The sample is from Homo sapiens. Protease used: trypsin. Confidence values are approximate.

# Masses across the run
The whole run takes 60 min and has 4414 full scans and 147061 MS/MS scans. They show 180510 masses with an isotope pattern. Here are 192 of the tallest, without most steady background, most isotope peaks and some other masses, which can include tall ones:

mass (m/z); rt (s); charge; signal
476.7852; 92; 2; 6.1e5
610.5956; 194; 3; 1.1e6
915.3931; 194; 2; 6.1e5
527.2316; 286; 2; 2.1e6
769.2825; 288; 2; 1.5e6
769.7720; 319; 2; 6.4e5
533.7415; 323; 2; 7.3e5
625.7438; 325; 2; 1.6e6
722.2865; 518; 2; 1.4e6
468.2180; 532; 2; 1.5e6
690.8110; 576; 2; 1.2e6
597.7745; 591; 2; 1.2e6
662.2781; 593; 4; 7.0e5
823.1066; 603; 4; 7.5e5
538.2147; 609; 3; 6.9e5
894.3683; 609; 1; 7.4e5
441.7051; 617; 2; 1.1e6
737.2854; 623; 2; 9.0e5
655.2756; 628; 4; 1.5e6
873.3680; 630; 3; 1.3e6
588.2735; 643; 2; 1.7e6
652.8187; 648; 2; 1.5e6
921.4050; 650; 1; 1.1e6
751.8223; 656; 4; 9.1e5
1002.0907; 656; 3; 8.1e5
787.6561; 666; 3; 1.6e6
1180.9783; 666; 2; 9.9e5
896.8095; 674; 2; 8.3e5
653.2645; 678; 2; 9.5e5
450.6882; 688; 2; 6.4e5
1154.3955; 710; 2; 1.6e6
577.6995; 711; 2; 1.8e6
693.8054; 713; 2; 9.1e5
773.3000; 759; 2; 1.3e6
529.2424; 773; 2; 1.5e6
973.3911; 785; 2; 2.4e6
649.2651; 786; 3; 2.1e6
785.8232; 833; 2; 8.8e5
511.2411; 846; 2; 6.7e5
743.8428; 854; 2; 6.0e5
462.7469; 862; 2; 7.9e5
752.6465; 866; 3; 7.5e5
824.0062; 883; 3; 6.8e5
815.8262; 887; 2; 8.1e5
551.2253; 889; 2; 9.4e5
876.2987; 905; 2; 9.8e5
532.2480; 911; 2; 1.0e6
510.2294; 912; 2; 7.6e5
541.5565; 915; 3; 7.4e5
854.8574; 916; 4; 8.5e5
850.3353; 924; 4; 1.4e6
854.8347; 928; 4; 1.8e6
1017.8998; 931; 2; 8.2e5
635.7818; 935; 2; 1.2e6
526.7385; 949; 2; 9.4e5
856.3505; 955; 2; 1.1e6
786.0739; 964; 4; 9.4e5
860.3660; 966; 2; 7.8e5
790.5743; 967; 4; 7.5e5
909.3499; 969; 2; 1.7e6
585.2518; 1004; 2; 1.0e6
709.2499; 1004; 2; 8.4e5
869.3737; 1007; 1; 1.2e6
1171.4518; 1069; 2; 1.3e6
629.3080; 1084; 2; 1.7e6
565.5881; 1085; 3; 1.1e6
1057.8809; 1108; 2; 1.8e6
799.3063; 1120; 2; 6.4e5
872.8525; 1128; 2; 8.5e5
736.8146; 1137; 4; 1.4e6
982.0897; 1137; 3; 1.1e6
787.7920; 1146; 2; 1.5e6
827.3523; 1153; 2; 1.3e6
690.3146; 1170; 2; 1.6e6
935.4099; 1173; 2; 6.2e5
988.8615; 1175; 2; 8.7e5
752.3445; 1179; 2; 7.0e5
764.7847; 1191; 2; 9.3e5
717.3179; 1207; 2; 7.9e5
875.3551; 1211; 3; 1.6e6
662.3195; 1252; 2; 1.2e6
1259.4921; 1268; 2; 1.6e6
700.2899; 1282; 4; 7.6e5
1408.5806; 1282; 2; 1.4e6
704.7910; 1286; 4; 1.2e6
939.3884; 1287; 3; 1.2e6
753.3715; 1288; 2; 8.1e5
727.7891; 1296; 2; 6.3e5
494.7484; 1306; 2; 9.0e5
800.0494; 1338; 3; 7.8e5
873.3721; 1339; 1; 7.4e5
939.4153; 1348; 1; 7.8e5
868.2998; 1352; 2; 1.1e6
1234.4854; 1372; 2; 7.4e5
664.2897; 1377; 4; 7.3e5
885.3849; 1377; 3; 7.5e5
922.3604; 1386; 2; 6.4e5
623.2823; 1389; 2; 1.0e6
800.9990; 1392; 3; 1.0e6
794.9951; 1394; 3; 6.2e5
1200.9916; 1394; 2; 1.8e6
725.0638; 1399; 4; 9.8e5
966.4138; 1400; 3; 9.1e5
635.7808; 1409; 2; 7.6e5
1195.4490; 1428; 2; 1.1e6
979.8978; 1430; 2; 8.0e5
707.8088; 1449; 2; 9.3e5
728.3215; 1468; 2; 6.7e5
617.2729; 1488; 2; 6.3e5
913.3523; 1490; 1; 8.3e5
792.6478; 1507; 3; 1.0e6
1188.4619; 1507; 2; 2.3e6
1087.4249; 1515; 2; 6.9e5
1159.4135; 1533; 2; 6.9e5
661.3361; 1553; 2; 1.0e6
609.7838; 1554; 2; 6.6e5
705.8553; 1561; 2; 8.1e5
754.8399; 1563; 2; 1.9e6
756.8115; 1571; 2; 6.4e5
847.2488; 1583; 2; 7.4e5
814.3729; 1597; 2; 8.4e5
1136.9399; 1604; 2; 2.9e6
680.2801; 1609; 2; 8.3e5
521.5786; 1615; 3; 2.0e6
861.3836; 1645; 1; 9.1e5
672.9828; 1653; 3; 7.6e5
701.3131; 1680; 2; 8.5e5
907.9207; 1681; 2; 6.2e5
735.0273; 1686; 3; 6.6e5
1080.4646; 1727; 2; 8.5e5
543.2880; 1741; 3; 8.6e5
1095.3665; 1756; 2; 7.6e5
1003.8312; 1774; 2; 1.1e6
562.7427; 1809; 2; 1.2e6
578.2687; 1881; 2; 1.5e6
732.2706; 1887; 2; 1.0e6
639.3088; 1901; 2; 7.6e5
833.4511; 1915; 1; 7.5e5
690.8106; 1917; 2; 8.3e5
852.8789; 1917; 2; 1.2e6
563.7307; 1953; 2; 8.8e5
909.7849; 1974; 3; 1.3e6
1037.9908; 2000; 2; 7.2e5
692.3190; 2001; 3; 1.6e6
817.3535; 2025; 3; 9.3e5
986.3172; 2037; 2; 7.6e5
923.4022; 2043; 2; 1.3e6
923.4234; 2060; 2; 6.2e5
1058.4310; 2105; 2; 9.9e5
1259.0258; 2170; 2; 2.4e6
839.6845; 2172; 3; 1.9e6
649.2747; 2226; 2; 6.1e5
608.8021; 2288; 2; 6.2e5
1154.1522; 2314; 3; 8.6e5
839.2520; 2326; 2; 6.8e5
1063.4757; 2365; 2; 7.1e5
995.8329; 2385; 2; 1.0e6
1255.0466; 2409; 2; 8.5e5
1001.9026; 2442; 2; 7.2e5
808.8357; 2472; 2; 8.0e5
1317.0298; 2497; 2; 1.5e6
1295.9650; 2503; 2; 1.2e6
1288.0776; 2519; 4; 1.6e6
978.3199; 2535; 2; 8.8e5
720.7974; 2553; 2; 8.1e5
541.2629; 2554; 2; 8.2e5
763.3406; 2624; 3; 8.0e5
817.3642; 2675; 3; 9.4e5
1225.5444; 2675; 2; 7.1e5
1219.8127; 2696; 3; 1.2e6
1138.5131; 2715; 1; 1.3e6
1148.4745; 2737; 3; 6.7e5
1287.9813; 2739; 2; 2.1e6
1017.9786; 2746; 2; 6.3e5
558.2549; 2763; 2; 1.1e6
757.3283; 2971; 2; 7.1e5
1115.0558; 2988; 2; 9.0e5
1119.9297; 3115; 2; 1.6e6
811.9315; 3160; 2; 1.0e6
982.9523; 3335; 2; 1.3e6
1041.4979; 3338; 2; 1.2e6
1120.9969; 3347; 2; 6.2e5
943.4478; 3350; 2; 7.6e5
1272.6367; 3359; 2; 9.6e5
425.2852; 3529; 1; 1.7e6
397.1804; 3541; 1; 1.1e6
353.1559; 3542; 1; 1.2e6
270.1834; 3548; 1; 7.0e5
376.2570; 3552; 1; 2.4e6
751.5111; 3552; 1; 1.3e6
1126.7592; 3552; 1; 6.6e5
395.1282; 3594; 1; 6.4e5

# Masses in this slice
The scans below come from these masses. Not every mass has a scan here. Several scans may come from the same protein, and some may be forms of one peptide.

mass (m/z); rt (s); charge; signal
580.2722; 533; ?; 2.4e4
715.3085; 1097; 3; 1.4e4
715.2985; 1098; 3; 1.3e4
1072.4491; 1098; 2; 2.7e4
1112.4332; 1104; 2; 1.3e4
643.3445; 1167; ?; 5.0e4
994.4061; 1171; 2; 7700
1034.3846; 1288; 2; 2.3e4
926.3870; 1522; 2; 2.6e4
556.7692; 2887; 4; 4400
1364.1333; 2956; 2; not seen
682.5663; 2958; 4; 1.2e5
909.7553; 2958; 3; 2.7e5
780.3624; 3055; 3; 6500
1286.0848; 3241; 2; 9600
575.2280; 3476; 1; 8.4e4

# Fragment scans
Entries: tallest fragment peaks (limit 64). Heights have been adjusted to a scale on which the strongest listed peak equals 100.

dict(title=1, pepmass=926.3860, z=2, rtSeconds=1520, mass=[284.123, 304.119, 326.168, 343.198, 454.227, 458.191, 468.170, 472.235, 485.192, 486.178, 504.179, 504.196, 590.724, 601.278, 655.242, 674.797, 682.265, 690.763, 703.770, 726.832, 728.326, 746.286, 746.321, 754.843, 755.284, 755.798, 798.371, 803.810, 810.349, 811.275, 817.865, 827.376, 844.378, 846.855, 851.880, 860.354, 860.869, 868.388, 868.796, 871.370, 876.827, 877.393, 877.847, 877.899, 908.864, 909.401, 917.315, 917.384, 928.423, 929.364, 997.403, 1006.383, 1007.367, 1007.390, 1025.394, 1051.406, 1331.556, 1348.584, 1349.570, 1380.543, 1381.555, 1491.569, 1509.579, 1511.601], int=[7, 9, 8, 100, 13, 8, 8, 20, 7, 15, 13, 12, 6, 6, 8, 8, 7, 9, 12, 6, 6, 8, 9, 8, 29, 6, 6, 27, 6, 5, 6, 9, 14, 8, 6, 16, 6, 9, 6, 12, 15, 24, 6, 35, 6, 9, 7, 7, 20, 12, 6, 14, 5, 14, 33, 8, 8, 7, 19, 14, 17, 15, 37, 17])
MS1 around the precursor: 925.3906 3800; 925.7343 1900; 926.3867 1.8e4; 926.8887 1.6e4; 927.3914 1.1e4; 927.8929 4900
Sequence: EATSDPSRT(ph)PEEEPLN
ID confidence: 0.80
Other candidates: EATSDPS(ph)RTPEEEPLN (prob. 0.20)
Positional isomers that this scan does not fully resolve.
From: Tensin-1 (TNS1, Q9HBL0)
Annotated peaks (top candidate): b3-18 = 284.123 | y3-17 = 326.168 | y3 = 343.198 | y4-18 = 454.227 | y4 = 472.235 | b5-18 = 486.178 | b5 = 504.196 | y5 = 601.278 | y11(2+) = 674.797 | b12-17(2+) = 682.265 | b12(2+) = 690.763 | y13-98(2+) = 726.832 | b13-18(2+) = 746.286 | b14-98(2+) = 754.843 | b13(2+) = 755.284 | b14(2+) = 803.810 | y7-17 = 810.349 | y7 = 827.376 | b8 = 844.378 | b15(2+) = 860.354 | prec-98(2+) = 877.393 | prec-98(2+) 13C = 877.899 | prec-18(2+) = 917.384 | a9 = 997.403 | b9-18 = 1007.390 | b9 = 1025.394 | y11-17 = 1331.556 | y11 = 1348.584 | b12 = 1380.543 | b12 13C = 1381.555 | b13-18 = 1491.569 | b13 = 1509.579

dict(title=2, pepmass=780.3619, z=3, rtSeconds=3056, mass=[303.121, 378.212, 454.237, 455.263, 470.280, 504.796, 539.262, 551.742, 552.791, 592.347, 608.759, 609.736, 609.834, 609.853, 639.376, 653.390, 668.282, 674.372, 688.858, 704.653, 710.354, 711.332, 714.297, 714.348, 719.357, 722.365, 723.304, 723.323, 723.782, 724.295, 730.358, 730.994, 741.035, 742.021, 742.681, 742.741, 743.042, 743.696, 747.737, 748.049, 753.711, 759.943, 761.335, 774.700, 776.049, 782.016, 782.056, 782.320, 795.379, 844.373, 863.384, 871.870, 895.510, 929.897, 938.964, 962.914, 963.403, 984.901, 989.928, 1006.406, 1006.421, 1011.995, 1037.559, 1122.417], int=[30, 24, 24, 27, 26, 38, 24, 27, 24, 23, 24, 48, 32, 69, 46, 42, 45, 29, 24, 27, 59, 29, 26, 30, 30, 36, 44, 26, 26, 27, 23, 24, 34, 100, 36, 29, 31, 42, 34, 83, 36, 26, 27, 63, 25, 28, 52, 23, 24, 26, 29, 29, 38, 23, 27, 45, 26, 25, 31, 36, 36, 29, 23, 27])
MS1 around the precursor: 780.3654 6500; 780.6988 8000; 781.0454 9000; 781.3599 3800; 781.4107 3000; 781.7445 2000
Sequence: DPSRT(ph)PEEEPLNLEGLVAHR
ID confidence: 0.35
Other candidates: DPS(ph)RTPEEEPLNLEGLVAHR (prob. 0.25)
Positional isomers that this scan does not fully resolve.
From: Tensin-1 (TNS1, Q9HBL0), if the peptide is right
Annotated peaks (top candidate): b5-98 = 539.262 | b10(2+) = 609.736 | y11(2+) = 609.853 | y12(2+) = 674.372 | b12-18(2+) = 714.297 | b12(2+) = 723.304 | prec-17(3+) = 774.700 | b14-98(2+) = 795.379 | b14(2+) = 844.373 | y17-17(2+) = 1011.995

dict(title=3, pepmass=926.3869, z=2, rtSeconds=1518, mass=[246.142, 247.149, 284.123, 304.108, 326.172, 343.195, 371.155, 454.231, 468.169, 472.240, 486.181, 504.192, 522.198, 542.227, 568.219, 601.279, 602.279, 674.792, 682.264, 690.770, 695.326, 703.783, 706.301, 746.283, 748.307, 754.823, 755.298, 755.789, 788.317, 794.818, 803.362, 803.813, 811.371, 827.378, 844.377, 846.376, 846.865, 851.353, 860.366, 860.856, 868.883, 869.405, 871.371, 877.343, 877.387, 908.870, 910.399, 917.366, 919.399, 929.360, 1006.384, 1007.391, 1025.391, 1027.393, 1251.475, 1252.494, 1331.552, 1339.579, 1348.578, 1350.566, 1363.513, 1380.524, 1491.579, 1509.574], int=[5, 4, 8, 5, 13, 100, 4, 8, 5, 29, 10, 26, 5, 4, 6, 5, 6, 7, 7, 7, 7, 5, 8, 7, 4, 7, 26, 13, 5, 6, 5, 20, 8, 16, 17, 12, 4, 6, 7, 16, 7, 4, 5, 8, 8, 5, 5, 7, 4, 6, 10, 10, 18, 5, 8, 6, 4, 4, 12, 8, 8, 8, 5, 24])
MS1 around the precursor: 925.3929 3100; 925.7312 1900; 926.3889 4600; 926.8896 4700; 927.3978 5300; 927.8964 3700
Sequence: EATSDPSRT(ph)PEEEPLN
ID confidence: 0.80
Other candidates: EATSDPS(ph)RTPEEEPLN (prob. 0.15)
Positional isomers that this scan does not fully resolve.
From: Tensin-1 (TNS1, Q9HBL0)
Annotated peaks (top candidate): y2 = 246.142 | b3-18 = 284.123 | y3-17 = 326.172 | y3 = 343.195 | b4-18 = 371.155 | y4-18 = 454.231 | y4 = 472.240 | b5-18 = 486.181 | b5 = 504.192 | y5 = 601.279 | y11(2+) = 674.792 | b12-17(2+) = 682.264 | b12(2+) = 690.770 | PEEEPL internal = 695.326 | b13-98(2+) = 706.301 | b13-18(2+) = 746.283 | b14-98(2+) = 754.823 | b13(2+) = 755.298 | b14-18(2+) = 794.818 | b14(2+) = 803.813 | b15-98(2+) = 811.371 | y7 = 827.378 | b8 = 844.377 | b15-18(2+) = 851.353 | b15(2+) = 860.366 | prec-98(2+) = 877.387 | y8-98 = 910.399 | prec-18(2+) = 917.366 | b9-18 = 1007.391 | b9 = 1025.391 | b11 = 1251.475 | y11-17 = 1331.552 | y11 = 1348.578 | b12-17 = 1363.513 | b12 = 1380.524 | b13-18 = 1491.579 | b13 = 1509.574

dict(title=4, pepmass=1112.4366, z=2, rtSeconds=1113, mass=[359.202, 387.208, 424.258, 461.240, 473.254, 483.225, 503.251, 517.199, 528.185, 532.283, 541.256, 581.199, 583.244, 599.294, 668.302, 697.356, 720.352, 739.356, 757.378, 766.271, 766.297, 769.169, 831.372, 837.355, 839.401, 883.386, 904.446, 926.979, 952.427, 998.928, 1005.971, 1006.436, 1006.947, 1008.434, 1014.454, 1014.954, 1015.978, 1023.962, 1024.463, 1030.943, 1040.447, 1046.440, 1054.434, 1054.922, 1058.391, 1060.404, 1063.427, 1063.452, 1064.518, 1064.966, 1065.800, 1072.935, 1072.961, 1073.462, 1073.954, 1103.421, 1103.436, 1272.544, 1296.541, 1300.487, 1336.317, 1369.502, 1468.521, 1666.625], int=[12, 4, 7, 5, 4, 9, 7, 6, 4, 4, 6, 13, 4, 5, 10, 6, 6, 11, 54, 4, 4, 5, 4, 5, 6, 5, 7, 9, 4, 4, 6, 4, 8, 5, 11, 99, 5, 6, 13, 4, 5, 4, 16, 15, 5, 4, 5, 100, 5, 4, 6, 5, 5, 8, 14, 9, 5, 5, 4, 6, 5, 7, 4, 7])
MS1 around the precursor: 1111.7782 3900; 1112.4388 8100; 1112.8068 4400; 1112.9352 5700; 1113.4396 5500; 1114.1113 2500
Sequence: RAAS(ph)DGQYENQS(ph)PEATSPR
ID confidence: 0.90
From: Tensin-1 (TNS1, Q9HBL0)
Annotated peaks: y3 = 359.202 | b5-98 = 483.225 | b5 = 581.199 | b7-98 = 668.302 | y7 = 757.378 | b8-98 = 831.372 | b9 = 1058.391 | prec-98(2+) = 1063.452 | prec-18(2+) = 1103.436 | b11 = 1300.487 | b12-98 = 1369.502 | b15-98 = 1666.625

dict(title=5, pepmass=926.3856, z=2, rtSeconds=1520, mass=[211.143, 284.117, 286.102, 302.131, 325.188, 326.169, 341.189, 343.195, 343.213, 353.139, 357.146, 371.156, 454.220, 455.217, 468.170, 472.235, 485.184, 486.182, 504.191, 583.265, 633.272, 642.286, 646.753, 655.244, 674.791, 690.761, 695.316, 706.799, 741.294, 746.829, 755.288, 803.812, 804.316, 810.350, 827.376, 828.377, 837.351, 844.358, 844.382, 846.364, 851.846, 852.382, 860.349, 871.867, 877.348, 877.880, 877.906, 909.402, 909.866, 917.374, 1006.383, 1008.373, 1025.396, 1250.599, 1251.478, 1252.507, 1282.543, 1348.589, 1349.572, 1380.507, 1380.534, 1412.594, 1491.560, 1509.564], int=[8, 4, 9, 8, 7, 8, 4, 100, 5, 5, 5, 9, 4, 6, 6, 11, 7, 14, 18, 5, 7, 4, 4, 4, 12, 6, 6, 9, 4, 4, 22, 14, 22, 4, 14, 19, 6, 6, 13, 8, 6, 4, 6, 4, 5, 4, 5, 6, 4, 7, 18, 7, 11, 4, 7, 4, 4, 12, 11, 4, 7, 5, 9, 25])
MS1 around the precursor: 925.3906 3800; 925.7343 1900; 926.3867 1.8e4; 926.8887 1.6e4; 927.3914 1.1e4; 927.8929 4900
Sequence: EATSDPSRT(ph)PEEEPLN
ID confidence: 0.65
Other candidates: EATSDPS(ph)RTPEEEPLN (prob. 0.35)
Positional isomers that this scan does not fully resolve.
From: Tensin-1 (TNS1, Q9HBL0)
Annotated peaks (top candidate): PL internal = 211.143 | b3-18 = 284.117 | b3 = 302.131 | y3-17 = 326.169 | PSR internal = 341.189 | y3 = 343.195 | b4-18 = 371.156 | y4-18 = 454.220 | y4-17 = 455.217 | y4 = 472.235 | PEEE internal = 485.184 | b5-18 = 486.182 | b5 = 504.191 | y5-18 = 583.265 | y11(2+) = 674.791 | b12(2+) = 690.761 | PEEEPL internal = 695.316 | b13(2+) = 755.288 | b14(2+) = 803.812 | b14(2+) 13C = 804.316 | y7-17 = 810.350 | y7 = 827.376 | b8 = 844.382 | b15-17(2+) = 851.846 | b15(2+) = 860.349 | prec-18(2+) = 917.374 | y8 = 1008.373 | b9 = 1025.396 | y11-98 = 1250.599 | b11 = 1251.478 | b12-98 = 1282.543 | y11 = 1348.589 | b12 = 1380.534 | b13-18 = 1491.560 | b13 = 1509.564

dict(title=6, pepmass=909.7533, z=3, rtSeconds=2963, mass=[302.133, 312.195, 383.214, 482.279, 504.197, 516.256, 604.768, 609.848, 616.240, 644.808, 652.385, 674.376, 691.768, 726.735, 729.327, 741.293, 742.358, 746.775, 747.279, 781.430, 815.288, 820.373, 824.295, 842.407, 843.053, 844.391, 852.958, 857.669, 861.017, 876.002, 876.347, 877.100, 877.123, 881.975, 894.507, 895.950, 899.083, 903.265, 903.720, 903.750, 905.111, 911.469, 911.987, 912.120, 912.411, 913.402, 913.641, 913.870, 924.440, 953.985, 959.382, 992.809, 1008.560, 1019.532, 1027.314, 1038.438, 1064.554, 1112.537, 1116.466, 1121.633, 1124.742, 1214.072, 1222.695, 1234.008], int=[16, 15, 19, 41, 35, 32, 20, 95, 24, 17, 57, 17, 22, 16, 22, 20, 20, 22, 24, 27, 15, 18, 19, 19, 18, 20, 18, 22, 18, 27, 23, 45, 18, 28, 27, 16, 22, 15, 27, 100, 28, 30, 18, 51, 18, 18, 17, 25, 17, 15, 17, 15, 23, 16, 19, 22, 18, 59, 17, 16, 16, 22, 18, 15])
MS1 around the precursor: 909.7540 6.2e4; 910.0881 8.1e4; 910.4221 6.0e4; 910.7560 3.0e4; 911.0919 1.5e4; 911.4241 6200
Sequence: EATSDPSRT(ph)PEEEPLNLEGLVAHR
ID confidence: 0.70
Other candidates: EATSDPS(ph)RTPEEEPLNLEGLVAHR (prob. 0.25)
Positional isomers that this scan does not fully resolve.
From: Tensin-1 (TNS1, Q9HBL0)
Annotated peaks (top candidate): b3 = 302.133 | y3 = 383.214 | y4 = 482.279 | b5 = 504.197 | y11(2+) = 609.848 | y6 = 652.385 | y12(2+) = 674.376 | b13-17(2+) = 746.775 | b13-17(2+) 13C = 747.279 | y7 = 781.430 | b8 = 844.391 | prec-98(3+) = 877.100 | y8 = 894.507 | prec-18(3+) = 903.750 | y9 = 1008.560 | b18(2+) = 1038.438 | y19(2+) = 1112.537 | y10 = 1121.633

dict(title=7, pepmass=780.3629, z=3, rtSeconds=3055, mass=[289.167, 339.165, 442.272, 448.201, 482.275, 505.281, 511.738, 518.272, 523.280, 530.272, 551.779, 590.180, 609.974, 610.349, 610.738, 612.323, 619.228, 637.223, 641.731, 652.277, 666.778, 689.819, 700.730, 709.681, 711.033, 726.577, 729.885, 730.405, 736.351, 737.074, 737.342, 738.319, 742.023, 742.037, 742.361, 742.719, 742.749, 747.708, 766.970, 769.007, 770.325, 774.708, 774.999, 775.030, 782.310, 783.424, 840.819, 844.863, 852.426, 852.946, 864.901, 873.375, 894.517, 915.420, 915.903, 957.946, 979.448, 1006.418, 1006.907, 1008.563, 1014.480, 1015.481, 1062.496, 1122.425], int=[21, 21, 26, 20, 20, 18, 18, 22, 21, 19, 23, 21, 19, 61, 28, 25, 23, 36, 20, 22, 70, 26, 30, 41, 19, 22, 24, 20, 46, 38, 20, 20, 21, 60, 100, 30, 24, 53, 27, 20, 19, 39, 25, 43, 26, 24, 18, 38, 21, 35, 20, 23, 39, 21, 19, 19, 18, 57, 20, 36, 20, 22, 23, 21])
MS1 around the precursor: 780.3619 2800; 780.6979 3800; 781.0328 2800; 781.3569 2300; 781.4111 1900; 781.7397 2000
Sequence: DPS(ph)RTPEEEPLNLEGLVAHR
ID confidence: 0.25
Other candidates: DPSRT(ph)PEEEPLNLEGLVAHR (prob. 0.20)
Positional isomers that this scan does not fully resolve.
From: Tensin-1 (TNS1, Q9HBL0), if the peptide is right
Annotated peaks (top candidate): y4 = 482.275 | b5-18 = 619.228 | b5 = 637.223 | y18(3+) = 709.681 | y13-18(2+) = 729.885 | prec-98(3+) = 747.708 | prec-17(3+) = 774.708 | y8 = 894.517 | y9 = 1008.563 | b18(2+) = 1014.480

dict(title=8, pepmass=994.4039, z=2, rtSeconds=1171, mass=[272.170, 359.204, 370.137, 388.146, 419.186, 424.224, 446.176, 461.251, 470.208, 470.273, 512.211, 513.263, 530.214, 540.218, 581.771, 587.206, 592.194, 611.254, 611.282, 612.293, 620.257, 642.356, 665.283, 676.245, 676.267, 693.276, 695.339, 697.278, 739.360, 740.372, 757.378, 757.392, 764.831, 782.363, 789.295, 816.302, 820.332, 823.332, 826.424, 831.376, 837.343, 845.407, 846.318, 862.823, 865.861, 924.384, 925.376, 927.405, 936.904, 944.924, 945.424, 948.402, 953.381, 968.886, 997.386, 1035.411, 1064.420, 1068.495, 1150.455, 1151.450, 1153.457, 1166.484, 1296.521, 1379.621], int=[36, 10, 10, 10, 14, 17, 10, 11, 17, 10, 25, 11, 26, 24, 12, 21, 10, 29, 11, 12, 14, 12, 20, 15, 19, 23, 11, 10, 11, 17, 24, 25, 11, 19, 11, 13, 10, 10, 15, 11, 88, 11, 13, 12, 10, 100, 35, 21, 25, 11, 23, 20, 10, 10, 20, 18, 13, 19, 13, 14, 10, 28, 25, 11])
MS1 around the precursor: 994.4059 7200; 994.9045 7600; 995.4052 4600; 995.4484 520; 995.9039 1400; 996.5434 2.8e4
Sequence: AASDGQYENQSPEATS(ph)PR
ID confidence: 0.85
Other candidates: AASDGQYENQSPEAT(ph)SPR (prob. 0.05)
Positional isomers that this scan does not fully resolve.
From: Tensin-1 (TNS1, Q9HBL0)
Annotated peaks (top candidate): y2 = 272.170 | SDGQ internal = 388.146 | b6-18 = 512.211 | b6 = 530.214 | y4 = 540.218 | y5 = 611.254 | a7 = 665.283 | b7-17 = 676.267 | b7 = 693.276 | y7-98 = 739.360 | y7-17 = 820.332 | y7 = 837.343 | y8 = 924.384 | prec-98(2+) = 945.424 | y9-17 = 1035.411 | b10 = 1064.420 | y10-98 = 1068.495 | b11 = 1151.450 | y10 = 1166.484

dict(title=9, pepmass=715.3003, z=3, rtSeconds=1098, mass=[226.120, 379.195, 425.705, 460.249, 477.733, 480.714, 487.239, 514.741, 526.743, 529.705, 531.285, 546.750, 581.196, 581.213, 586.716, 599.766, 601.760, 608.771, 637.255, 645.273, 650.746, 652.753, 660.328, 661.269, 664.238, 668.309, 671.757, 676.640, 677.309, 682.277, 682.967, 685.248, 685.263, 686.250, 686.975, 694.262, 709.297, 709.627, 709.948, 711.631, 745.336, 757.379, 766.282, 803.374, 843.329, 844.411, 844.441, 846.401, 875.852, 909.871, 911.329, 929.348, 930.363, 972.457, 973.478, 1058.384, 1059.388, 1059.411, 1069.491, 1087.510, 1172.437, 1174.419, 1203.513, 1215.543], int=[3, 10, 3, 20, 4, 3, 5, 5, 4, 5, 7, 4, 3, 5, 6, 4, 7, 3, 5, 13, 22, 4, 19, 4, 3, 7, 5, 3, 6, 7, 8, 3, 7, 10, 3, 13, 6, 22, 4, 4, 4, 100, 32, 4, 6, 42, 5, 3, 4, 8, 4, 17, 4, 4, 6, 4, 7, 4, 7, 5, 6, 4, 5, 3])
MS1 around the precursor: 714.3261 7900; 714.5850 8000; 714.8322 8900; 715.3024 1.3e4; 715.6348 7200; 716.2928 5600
Compared with scan 4, this peptide measures about 79.98 Da lighter. Shared peaks include that scan's b5, b9 and y7.
Sequence: RAAS(ph)DGQYENQSPEATSPR
ID confidence: 0.99
From: Tensin-1 (TNS1, Q9HBL0)
Annotated peaks: y7(2+) = 379.195 | y4 = 460.249 | y9-18(2+) = 477.733 | b9-98(2+) = 480.714 | b9(2+) = 529.705 | y5 = 531.285 | b5 = 581.213 | b10(2+) = 586.716 | y11-17(2+) = 599.766 | b11-98(2+) = 601.760 | b12-98(2+) = 645.273 | b11(2+) = 650.746 | y6 = 660.328 | b7-98 = 668.309 | b12-18(2+) = 685.263 | b12(2+) = 694.262 | prec-18(3+) = 709.297 | prec-17(3+) = 709.627 | y13-17(2+) = 745.336 | y7 = 757.379 | b7 = 766.282 | y8 = 844.411 | b8-18 = 911.329 | b8 = 929.348 | y9 = 972.457 | b9 = 1058.384 | y10-17 = 1069.491 | b10 = 1172.437 | y11 = 1215.543

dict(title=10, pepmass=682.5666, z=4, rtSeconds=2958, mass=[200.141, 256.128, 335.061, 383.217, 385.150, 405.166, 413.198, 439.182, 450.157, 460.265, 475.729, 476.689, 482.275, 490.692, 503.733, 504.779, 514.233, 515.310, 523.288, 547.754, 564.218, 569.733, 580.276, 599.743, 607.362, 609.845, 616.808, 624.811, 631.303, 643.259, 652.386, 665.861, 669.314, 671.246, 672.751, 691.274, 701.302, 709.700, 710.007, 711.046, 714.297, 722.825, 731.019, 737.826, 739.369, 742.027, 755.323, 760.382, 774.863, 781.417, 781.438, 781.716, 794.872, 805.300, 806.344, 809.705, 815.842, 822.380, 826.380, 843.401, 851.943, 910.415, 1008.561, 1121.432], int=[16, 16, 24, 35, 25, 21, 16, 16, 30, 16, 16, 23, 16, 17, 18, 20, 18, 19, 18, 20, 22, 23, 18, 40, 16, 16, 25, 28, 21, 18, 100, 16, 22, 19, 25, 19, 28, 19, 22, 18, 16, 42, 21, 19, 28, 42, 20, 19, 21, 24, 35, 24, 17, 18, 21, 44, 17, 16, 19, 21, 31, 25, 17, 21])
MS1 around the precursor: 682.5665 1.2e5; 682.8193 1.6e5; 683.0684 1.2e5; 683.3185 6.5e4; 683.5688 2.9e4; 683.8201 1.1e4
Sequence: EATS(ph)DPSRTPEEEPLNLEGLVAHR
ID confidence: 0.30
Other candidates: EATSDPSRT(ph)PEEEPLNLEGLVAHR (prob. 0.25); EATSDPS(ph)RTPEEEPLNLEGLVAHR (prob. 0.20); EAT(ph)SDPSRTPEEEPLNLEGLVAHR (prob. 0.10)
Positional isomers that this scan does not fully resolve.
From: Tensin-1 (TNS1, Q9HBL0)
Annotated peaks (top candidate): y3 = 383.217 | y4 = 482.275 | y9(2+) = 504.779 | y11(2+) = 609.845 | y6 = 652.386 | y12-17(2+) = 665.861 | y7 = 781.438 | b8-98 = 826.380 | y15(2+) = 851.943 | y9 = 1008.561

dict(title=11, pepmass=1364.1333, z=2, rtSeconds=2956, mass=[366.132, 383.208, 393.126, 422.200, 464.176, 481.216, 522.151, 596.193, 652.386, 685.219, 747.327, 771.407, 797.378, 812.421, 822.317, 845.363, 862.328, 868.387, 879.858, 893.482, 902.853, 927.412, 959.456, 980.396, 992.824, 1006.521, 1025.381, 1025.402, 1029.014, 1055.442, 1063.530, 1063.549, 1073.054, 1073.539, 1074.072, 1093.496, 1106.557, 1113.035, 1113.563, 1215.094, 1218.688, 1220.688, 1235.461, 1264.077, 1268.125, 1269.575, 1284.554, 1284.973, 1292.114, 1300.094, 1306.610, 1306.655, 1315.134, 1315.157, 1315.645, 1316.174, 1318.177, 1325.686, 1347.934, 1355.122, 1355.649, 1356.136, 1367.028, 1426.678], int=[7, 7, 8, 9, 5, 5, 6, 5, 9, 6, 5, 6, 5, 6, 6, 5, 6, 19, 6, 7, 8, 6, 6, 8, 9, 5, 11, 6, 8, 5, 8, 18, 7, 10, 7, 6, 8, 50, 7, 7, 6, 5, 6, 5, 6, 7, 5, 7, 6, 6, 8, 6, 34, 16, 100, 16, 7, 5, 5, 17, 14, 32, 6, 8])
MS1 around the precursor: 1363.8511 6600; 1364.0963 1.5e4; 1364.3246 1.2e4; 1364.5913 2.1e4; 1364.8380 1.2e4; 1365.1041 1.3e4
Sequence: EATSDPS(ph)RTPEEEPLNLEGLVAHR
ID confidence: 0.55
Other candidates: EATSDPSRT(ph)PEEEPLNLEGLVAHR (prob. 0.30)
Positional isomers that this scan does not fully resolve.
From: Tensin-1 (TNS1, Q9HBL0)
Annotated peaks (top candidate): y3 = 383.208 | y6 = 652.386 | b16-98(2+) = 868.387 | b9-98 = 927.412 | b9 = 1025.402 | y19-98(2+) = 1063.549 | y22-98(2+) = 1215.094 | y11 = 1218.688 | y22(2+) = 1264.077 | prec-98(2+) = 1315.157 | prec-18(2+) = 1355.122

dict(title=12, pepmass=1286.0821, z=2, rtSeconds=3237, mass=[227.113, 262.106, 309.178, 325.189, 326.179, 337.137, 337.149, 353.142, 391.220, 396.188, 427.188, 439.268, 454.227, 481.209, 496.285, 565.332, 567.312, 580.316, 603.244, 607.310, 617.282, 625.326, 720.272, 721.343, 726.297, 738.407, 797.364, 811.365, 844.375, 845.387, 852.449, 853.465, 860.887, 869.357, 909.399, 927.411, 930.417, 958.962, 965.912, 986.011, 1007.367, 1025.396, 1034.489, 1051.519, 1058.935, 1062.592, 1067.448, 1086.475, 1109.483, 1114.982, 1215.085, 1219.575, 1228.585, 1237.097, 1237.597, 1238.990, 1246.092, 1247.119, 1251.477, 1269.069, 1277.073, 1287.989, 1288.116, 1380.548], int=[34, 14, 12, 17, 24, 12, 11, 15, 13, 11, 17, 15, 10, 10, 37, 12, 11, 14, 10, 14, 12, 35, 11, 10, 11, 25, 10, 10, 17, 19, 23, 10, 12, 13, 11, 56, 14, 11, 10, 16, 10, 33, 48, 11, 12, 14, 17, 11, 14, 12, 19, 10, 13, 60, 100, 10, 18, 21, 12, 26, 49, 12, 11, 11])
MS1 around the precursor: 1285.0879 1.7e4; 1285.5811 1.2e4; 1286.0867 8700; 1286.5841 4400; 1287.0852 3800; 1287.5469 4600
Sequence: EATSDPSRT(ph)PEEEPLNLEGLVAH
ID confidence: 0.90
Other candidates: EATSDPS(ph)RTPEEEPLNLEGLVAH (prob. 0.05)
Positional isomers that this scan does not fully resolve.
From: Tensin-1 (TNS1, Q9HBL0)
Annotated peaks (top candidate): y2 = 227.113 | y3 = 326.179 | y4 = 439.268 | EPLN internal = 454.227 | y5 = 496.285 | PLNLE internal = 567.312 | y6-18 = 607.310 | y6 = 625.326 | y7 = 738.407 | b15-98(2+) = 811.365 | b8 = 844.375 | y8 = 852.449 | b9-98 = 927.411 | b9-18 = 1007.367 | b9 = 1025.396 | y18(2+) = 1034.489 | y10 = 1062.592 | b20-17(2+) = 1114.982 | prec-98(2+) = 1237.097 | prec-98(2+) 13C = 1237.597 | b11 = 1251.477 | prec-18(2+) = 1277.073 | b12 = 1380.548

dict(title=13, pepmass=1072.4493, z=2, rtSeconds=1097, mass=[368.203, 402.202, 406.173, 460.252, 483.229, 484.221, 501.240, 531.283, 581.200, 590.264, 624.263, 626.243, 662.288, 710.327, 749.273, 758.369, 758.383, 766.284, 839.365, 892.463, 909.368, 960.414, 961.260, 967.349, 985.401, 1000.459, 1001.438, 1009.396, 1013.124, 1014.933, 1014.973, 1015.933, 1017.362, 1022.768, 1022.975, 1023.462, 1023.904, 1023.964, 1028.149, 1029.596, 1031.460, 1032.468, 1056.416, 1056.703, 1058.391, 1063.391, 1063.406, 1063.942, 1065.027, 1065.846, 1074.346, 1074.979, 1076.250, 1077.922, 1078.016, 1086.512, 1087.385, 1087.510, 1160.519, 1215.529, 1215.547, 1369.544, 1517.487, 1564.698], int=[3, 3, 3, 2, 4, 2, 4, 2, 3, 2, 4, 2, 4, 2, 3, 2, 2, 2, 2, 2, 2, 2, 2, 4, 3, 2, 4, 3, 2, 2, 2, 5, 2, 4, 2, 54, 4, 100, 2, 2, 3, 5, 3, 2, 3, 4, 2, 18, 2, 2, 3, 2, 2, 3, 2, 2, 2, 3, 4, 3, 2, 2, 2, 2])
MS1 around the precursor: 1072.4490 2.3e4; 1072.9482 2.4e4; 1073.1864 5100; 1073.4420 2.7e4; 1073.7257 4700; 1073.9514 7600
The same neutral mass as scan 9, at another charge and at about the same time. The peaks in common include scan 9's b5, b7, b9, y4, y5 and y11.
Sequence: RAAS(ph)DGQYENQSPEATSPR
ID confidence: 0.90
From: Tensin-1 (TNS1, Q9HBL0)
Annotated peaks: b4-98 = 368.203 | y4 = 460.252 | b5-98 = 483.229 | y5 = 531.283 | b5 = 581.200 | b7-17 = 749.273 | b7 = 766.284 | b9-98 = 960.414 | b18(2+) = 985.401 | prec-98(2+) = 1023.462 | prec-98(2+) 13C = 1023.964 | b9 = 1058.391 | prec-17(2+) = 1063.942 | y10 = 1086.512 | y10 13C = 1087.510 | y11 = 1215.547 | b12-18 = 1369.544

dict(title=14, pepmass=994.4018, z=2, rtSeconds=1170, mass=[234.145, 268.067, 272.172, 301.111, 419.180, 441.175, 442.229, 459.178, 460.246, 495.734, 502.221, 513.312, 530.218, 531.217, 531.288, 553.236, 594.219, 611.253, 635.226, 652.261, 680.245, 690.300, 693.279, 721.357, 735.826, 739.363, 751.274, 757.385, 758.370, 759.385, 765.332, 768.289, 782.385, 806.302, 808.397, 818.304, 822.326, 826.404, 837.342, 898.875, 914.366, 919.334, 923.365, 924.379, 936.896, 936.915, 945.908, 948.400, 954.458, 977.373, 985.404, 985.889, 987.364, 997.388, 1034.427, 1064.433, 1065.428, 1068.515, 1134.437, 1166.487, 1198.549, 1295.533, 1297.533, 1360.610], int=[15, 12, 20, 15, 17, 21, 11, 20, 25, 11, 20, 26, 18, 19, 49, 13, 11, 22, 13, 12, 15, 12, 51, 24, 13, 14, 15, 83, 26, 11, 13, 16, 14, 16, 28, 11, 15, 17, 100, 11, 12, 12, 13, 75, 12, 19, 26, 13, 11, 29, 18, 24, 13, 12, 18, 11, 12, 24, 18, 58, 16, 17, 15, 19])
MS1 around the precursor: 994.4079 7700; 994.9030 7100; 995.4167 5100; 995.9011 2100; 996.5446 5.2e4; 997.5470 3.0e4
The same precursor as scan 8 and at about the same time. The peaks in common include that scan's b6, b7, b10, y2, y5, y7, y8 and y10.
Sequence: AASDGQYENQSPEATS(ph)PR
ID confidence: 0.85
Other candidates: AASDGQYENQS(ph)PEATSPR (prob. 0.10)
Positional isomers that this scan does not fully resolve.
From: Tensin-1 (TNS1, Q9HBL0)
Annotated peaks (top candidate): y2 = 272.172 | DGQ internal = 301.111 | ENQS internal = 459.178 | a6 = 502.221 | b6 = 530.218 | y5-17 = 594.219 | y5 = 611.253 | b7 = 693.279 | y7-98 = 739.363 | b8 = 822.326 | y8-98 = 826.404 | y7 = 837.342 | y16-18(2+) = 914.366 | b9-17 = 919.334 | y16(2+) = 923.365 | y8 = 924.379 | y9-98 = 954.458 | prec-18(2+) = 985.404 | prec-17(2+) = 985.889 | y9-18 = 1034.427 | b10 = 1064.433 | b10 13C = 1065.428 | y10-98 = 1068.515 | b11-17 = 1134.437 | y10 = 1166.487 | y11 = 1295.533 | y12-98 = 1360.610

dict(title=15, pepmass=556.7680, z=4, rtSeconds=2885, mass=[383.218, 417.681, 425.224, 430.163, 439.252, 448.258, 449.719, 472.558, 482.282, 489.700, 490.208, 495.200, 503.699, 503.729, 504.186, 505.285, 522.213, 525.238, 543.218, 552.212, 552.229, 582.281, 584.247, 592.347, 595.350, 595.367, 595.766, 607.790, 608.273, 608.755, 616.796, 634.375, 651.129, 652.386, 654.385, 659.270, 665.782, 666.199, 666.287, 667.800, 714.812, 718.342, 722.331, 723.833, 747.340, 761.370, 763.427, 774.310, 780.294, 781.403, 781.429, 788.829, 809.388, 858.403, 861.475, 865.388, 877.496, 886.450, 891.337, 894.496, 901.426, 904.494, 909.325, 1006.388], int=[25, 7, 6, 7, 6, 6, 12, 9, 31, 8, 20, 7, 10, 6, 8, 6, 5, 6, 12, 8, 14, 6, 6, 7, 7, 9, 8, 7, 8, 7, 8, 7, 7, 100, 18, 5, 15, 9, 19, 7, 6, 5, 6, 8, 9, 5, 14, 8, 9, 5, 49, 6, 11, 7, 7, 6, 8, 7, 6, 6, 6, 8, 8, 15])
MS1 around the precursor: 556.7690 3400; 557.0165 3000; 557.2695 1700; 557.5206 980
Sequence: PSRT(ph)PEEEPLNLEGLVAHR
ID confidence: 0.55
Other candidates: PS(ph)RTPEEEPLNLEGLVAHR (prob. 0.45)
Positional isomers that this scan does not fully resolve.
From: Tensin-1 (TNS1, Q9HBL0)
Annotated peaks (top candidate): y3 = 383.218 | b7-18(2+) = 430.163 | y8-17(2+) = 439.252 | y4 = 482.282 | b8(2+) = 503.699 | b4 = 522.213 | b9-18(2+) = 543.218 | b9(2+) = 552.229 | y5 = 595.367 | b10(2+) = 608.755 | b11-98(2+) = 616.796 | y6 = 652.386 | b11(2+) = 665.782 | b11(2+) 13C = 666.287 | b12(2+) = 722.331 | y7-18 = 763.427 | y7 = 781.429 | y8-17 = 877.496 | b8 = 1006.388

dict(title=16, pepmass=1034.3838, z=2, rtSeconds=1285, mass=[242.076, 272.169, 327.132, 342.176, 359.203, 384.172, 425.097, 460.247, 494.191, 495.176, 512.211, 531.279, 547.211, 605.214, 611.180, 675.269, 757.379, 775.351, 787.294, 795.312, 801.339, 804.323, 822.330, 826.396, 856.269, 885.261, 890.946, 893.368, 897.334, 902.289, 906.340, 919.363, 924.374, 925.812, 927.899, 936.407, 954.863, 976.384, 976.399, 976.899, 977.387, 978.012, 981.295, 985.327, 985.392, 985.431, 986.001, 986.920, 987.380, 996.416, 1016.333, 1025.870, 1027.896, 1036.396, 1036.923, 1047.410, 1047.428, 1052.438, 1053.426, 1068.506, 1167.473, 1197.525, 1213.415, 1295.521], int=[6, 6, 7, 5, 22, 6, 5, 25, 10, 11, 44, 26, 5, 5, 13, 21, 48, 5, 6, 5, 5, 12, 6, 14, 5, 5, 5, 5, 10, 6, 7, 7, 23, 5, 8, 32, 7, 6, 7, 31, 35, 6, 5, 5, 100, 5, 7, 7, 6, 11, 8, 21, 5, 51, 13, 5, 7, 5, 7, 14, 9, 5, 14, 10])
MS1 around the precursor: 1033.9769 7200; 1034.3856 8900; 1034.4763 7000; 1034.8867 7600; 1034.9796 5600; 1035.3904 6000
Compared with scan 14, this peptide measures about 79.96 Da heavier. Shared peaks include that scan's y2, y8 and y11. Moved by the same mass: that scan's b8 to 902.289.
Sequence: AAS(ph)DGQYENQS(ph)PEATSPR
ID confidence: 0.95
From: Tensin-1 (TNS1, Q9HBL0)
Annotated peaks: y2 = 272.169 | b4-98 = 327.132 | y3-17 = 342.176 | y3 = 359.203 | b4 = 425.097 | y4 = 460.247 | b6-98 = 512.211 | y5 = 531.279 | b7-98 = 675.269 | y7 = 757.379 | b8-98 = 804.323 | y14(2+) = 822.330 | y8-98 = 826.396 | b8-17 = 885.261 | b8 = 902.289 | y8 = 924.374 | prec-98(2+) = 985.392 | b9 = 1016.333 | prec-17(2+) = 1025.870 | y9 = 1052.438 | y10-98 = 1068.506 | y11-98 = 1197.525 | b11-98 = 1213.415 | y11 = 1295.521

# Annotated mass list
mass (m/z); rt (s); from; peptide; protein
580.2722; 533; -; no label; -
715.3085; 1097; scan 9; RAAS(ph)DGQYENQSPEATSPR; TNS1
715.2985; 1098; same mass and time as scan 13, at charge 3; RAAS(ph)DGQYENQSPEATSPR; TNS1
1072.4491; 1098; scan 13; RAAS(ph)DGQYENQSPEATSPR; TNS1
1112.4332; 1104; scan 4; RAAS(ph)DGQYENQS(ph)PEATSPR; TNS1
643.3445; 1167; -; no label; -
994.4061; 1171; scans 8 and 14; AASDGQYENQSPEATS(ph)PR (site uncertain); TNS1
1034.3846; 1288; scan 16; AAS(ph)DGQYENQS(ph)PEATSPR; TNS1
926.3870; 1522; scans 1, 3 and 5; EATSDPSRT(ph)PEEEPLN (site uncertain); TNS1
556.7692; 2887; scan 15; PSRT(ph)PEEEPLNLEGLVAHR (site uncertain); TNS1
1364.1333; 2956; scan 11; EATSDPS(ph)RTPEEEPLNLEGLVAHR (site uncertain); TNS1
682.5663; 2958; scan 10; EATS(ph)DPSRTPEEEPLNLEGLVAHR (site uncertain); TNS1
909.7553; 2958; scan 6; EATSDPSRT(ph)PEEEPLNLEGLVAHR (site uncertain); TNS1
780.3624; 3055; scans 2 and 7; DPSRT(ph)PEEEPLNLEGLVAHR (only a guess); TNS1, if the peptide is right
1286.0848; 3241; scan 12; EATSDPSRT(ph)PEEEPLNLEGLVAH (site uncertain); TNS1
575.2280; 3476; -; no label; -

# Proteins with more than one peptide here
- Scans 1, 3, 4, 5, 6, 8, 9, 10, 11, 12, 13, 14, 15 and 16: 6 peptides of Tensin-1 (TNS1, Q9HBL0). These scans cover residues 977-1000 and 1021-1039 of its 1839 residues. Scans 2 and 7 may belong here too.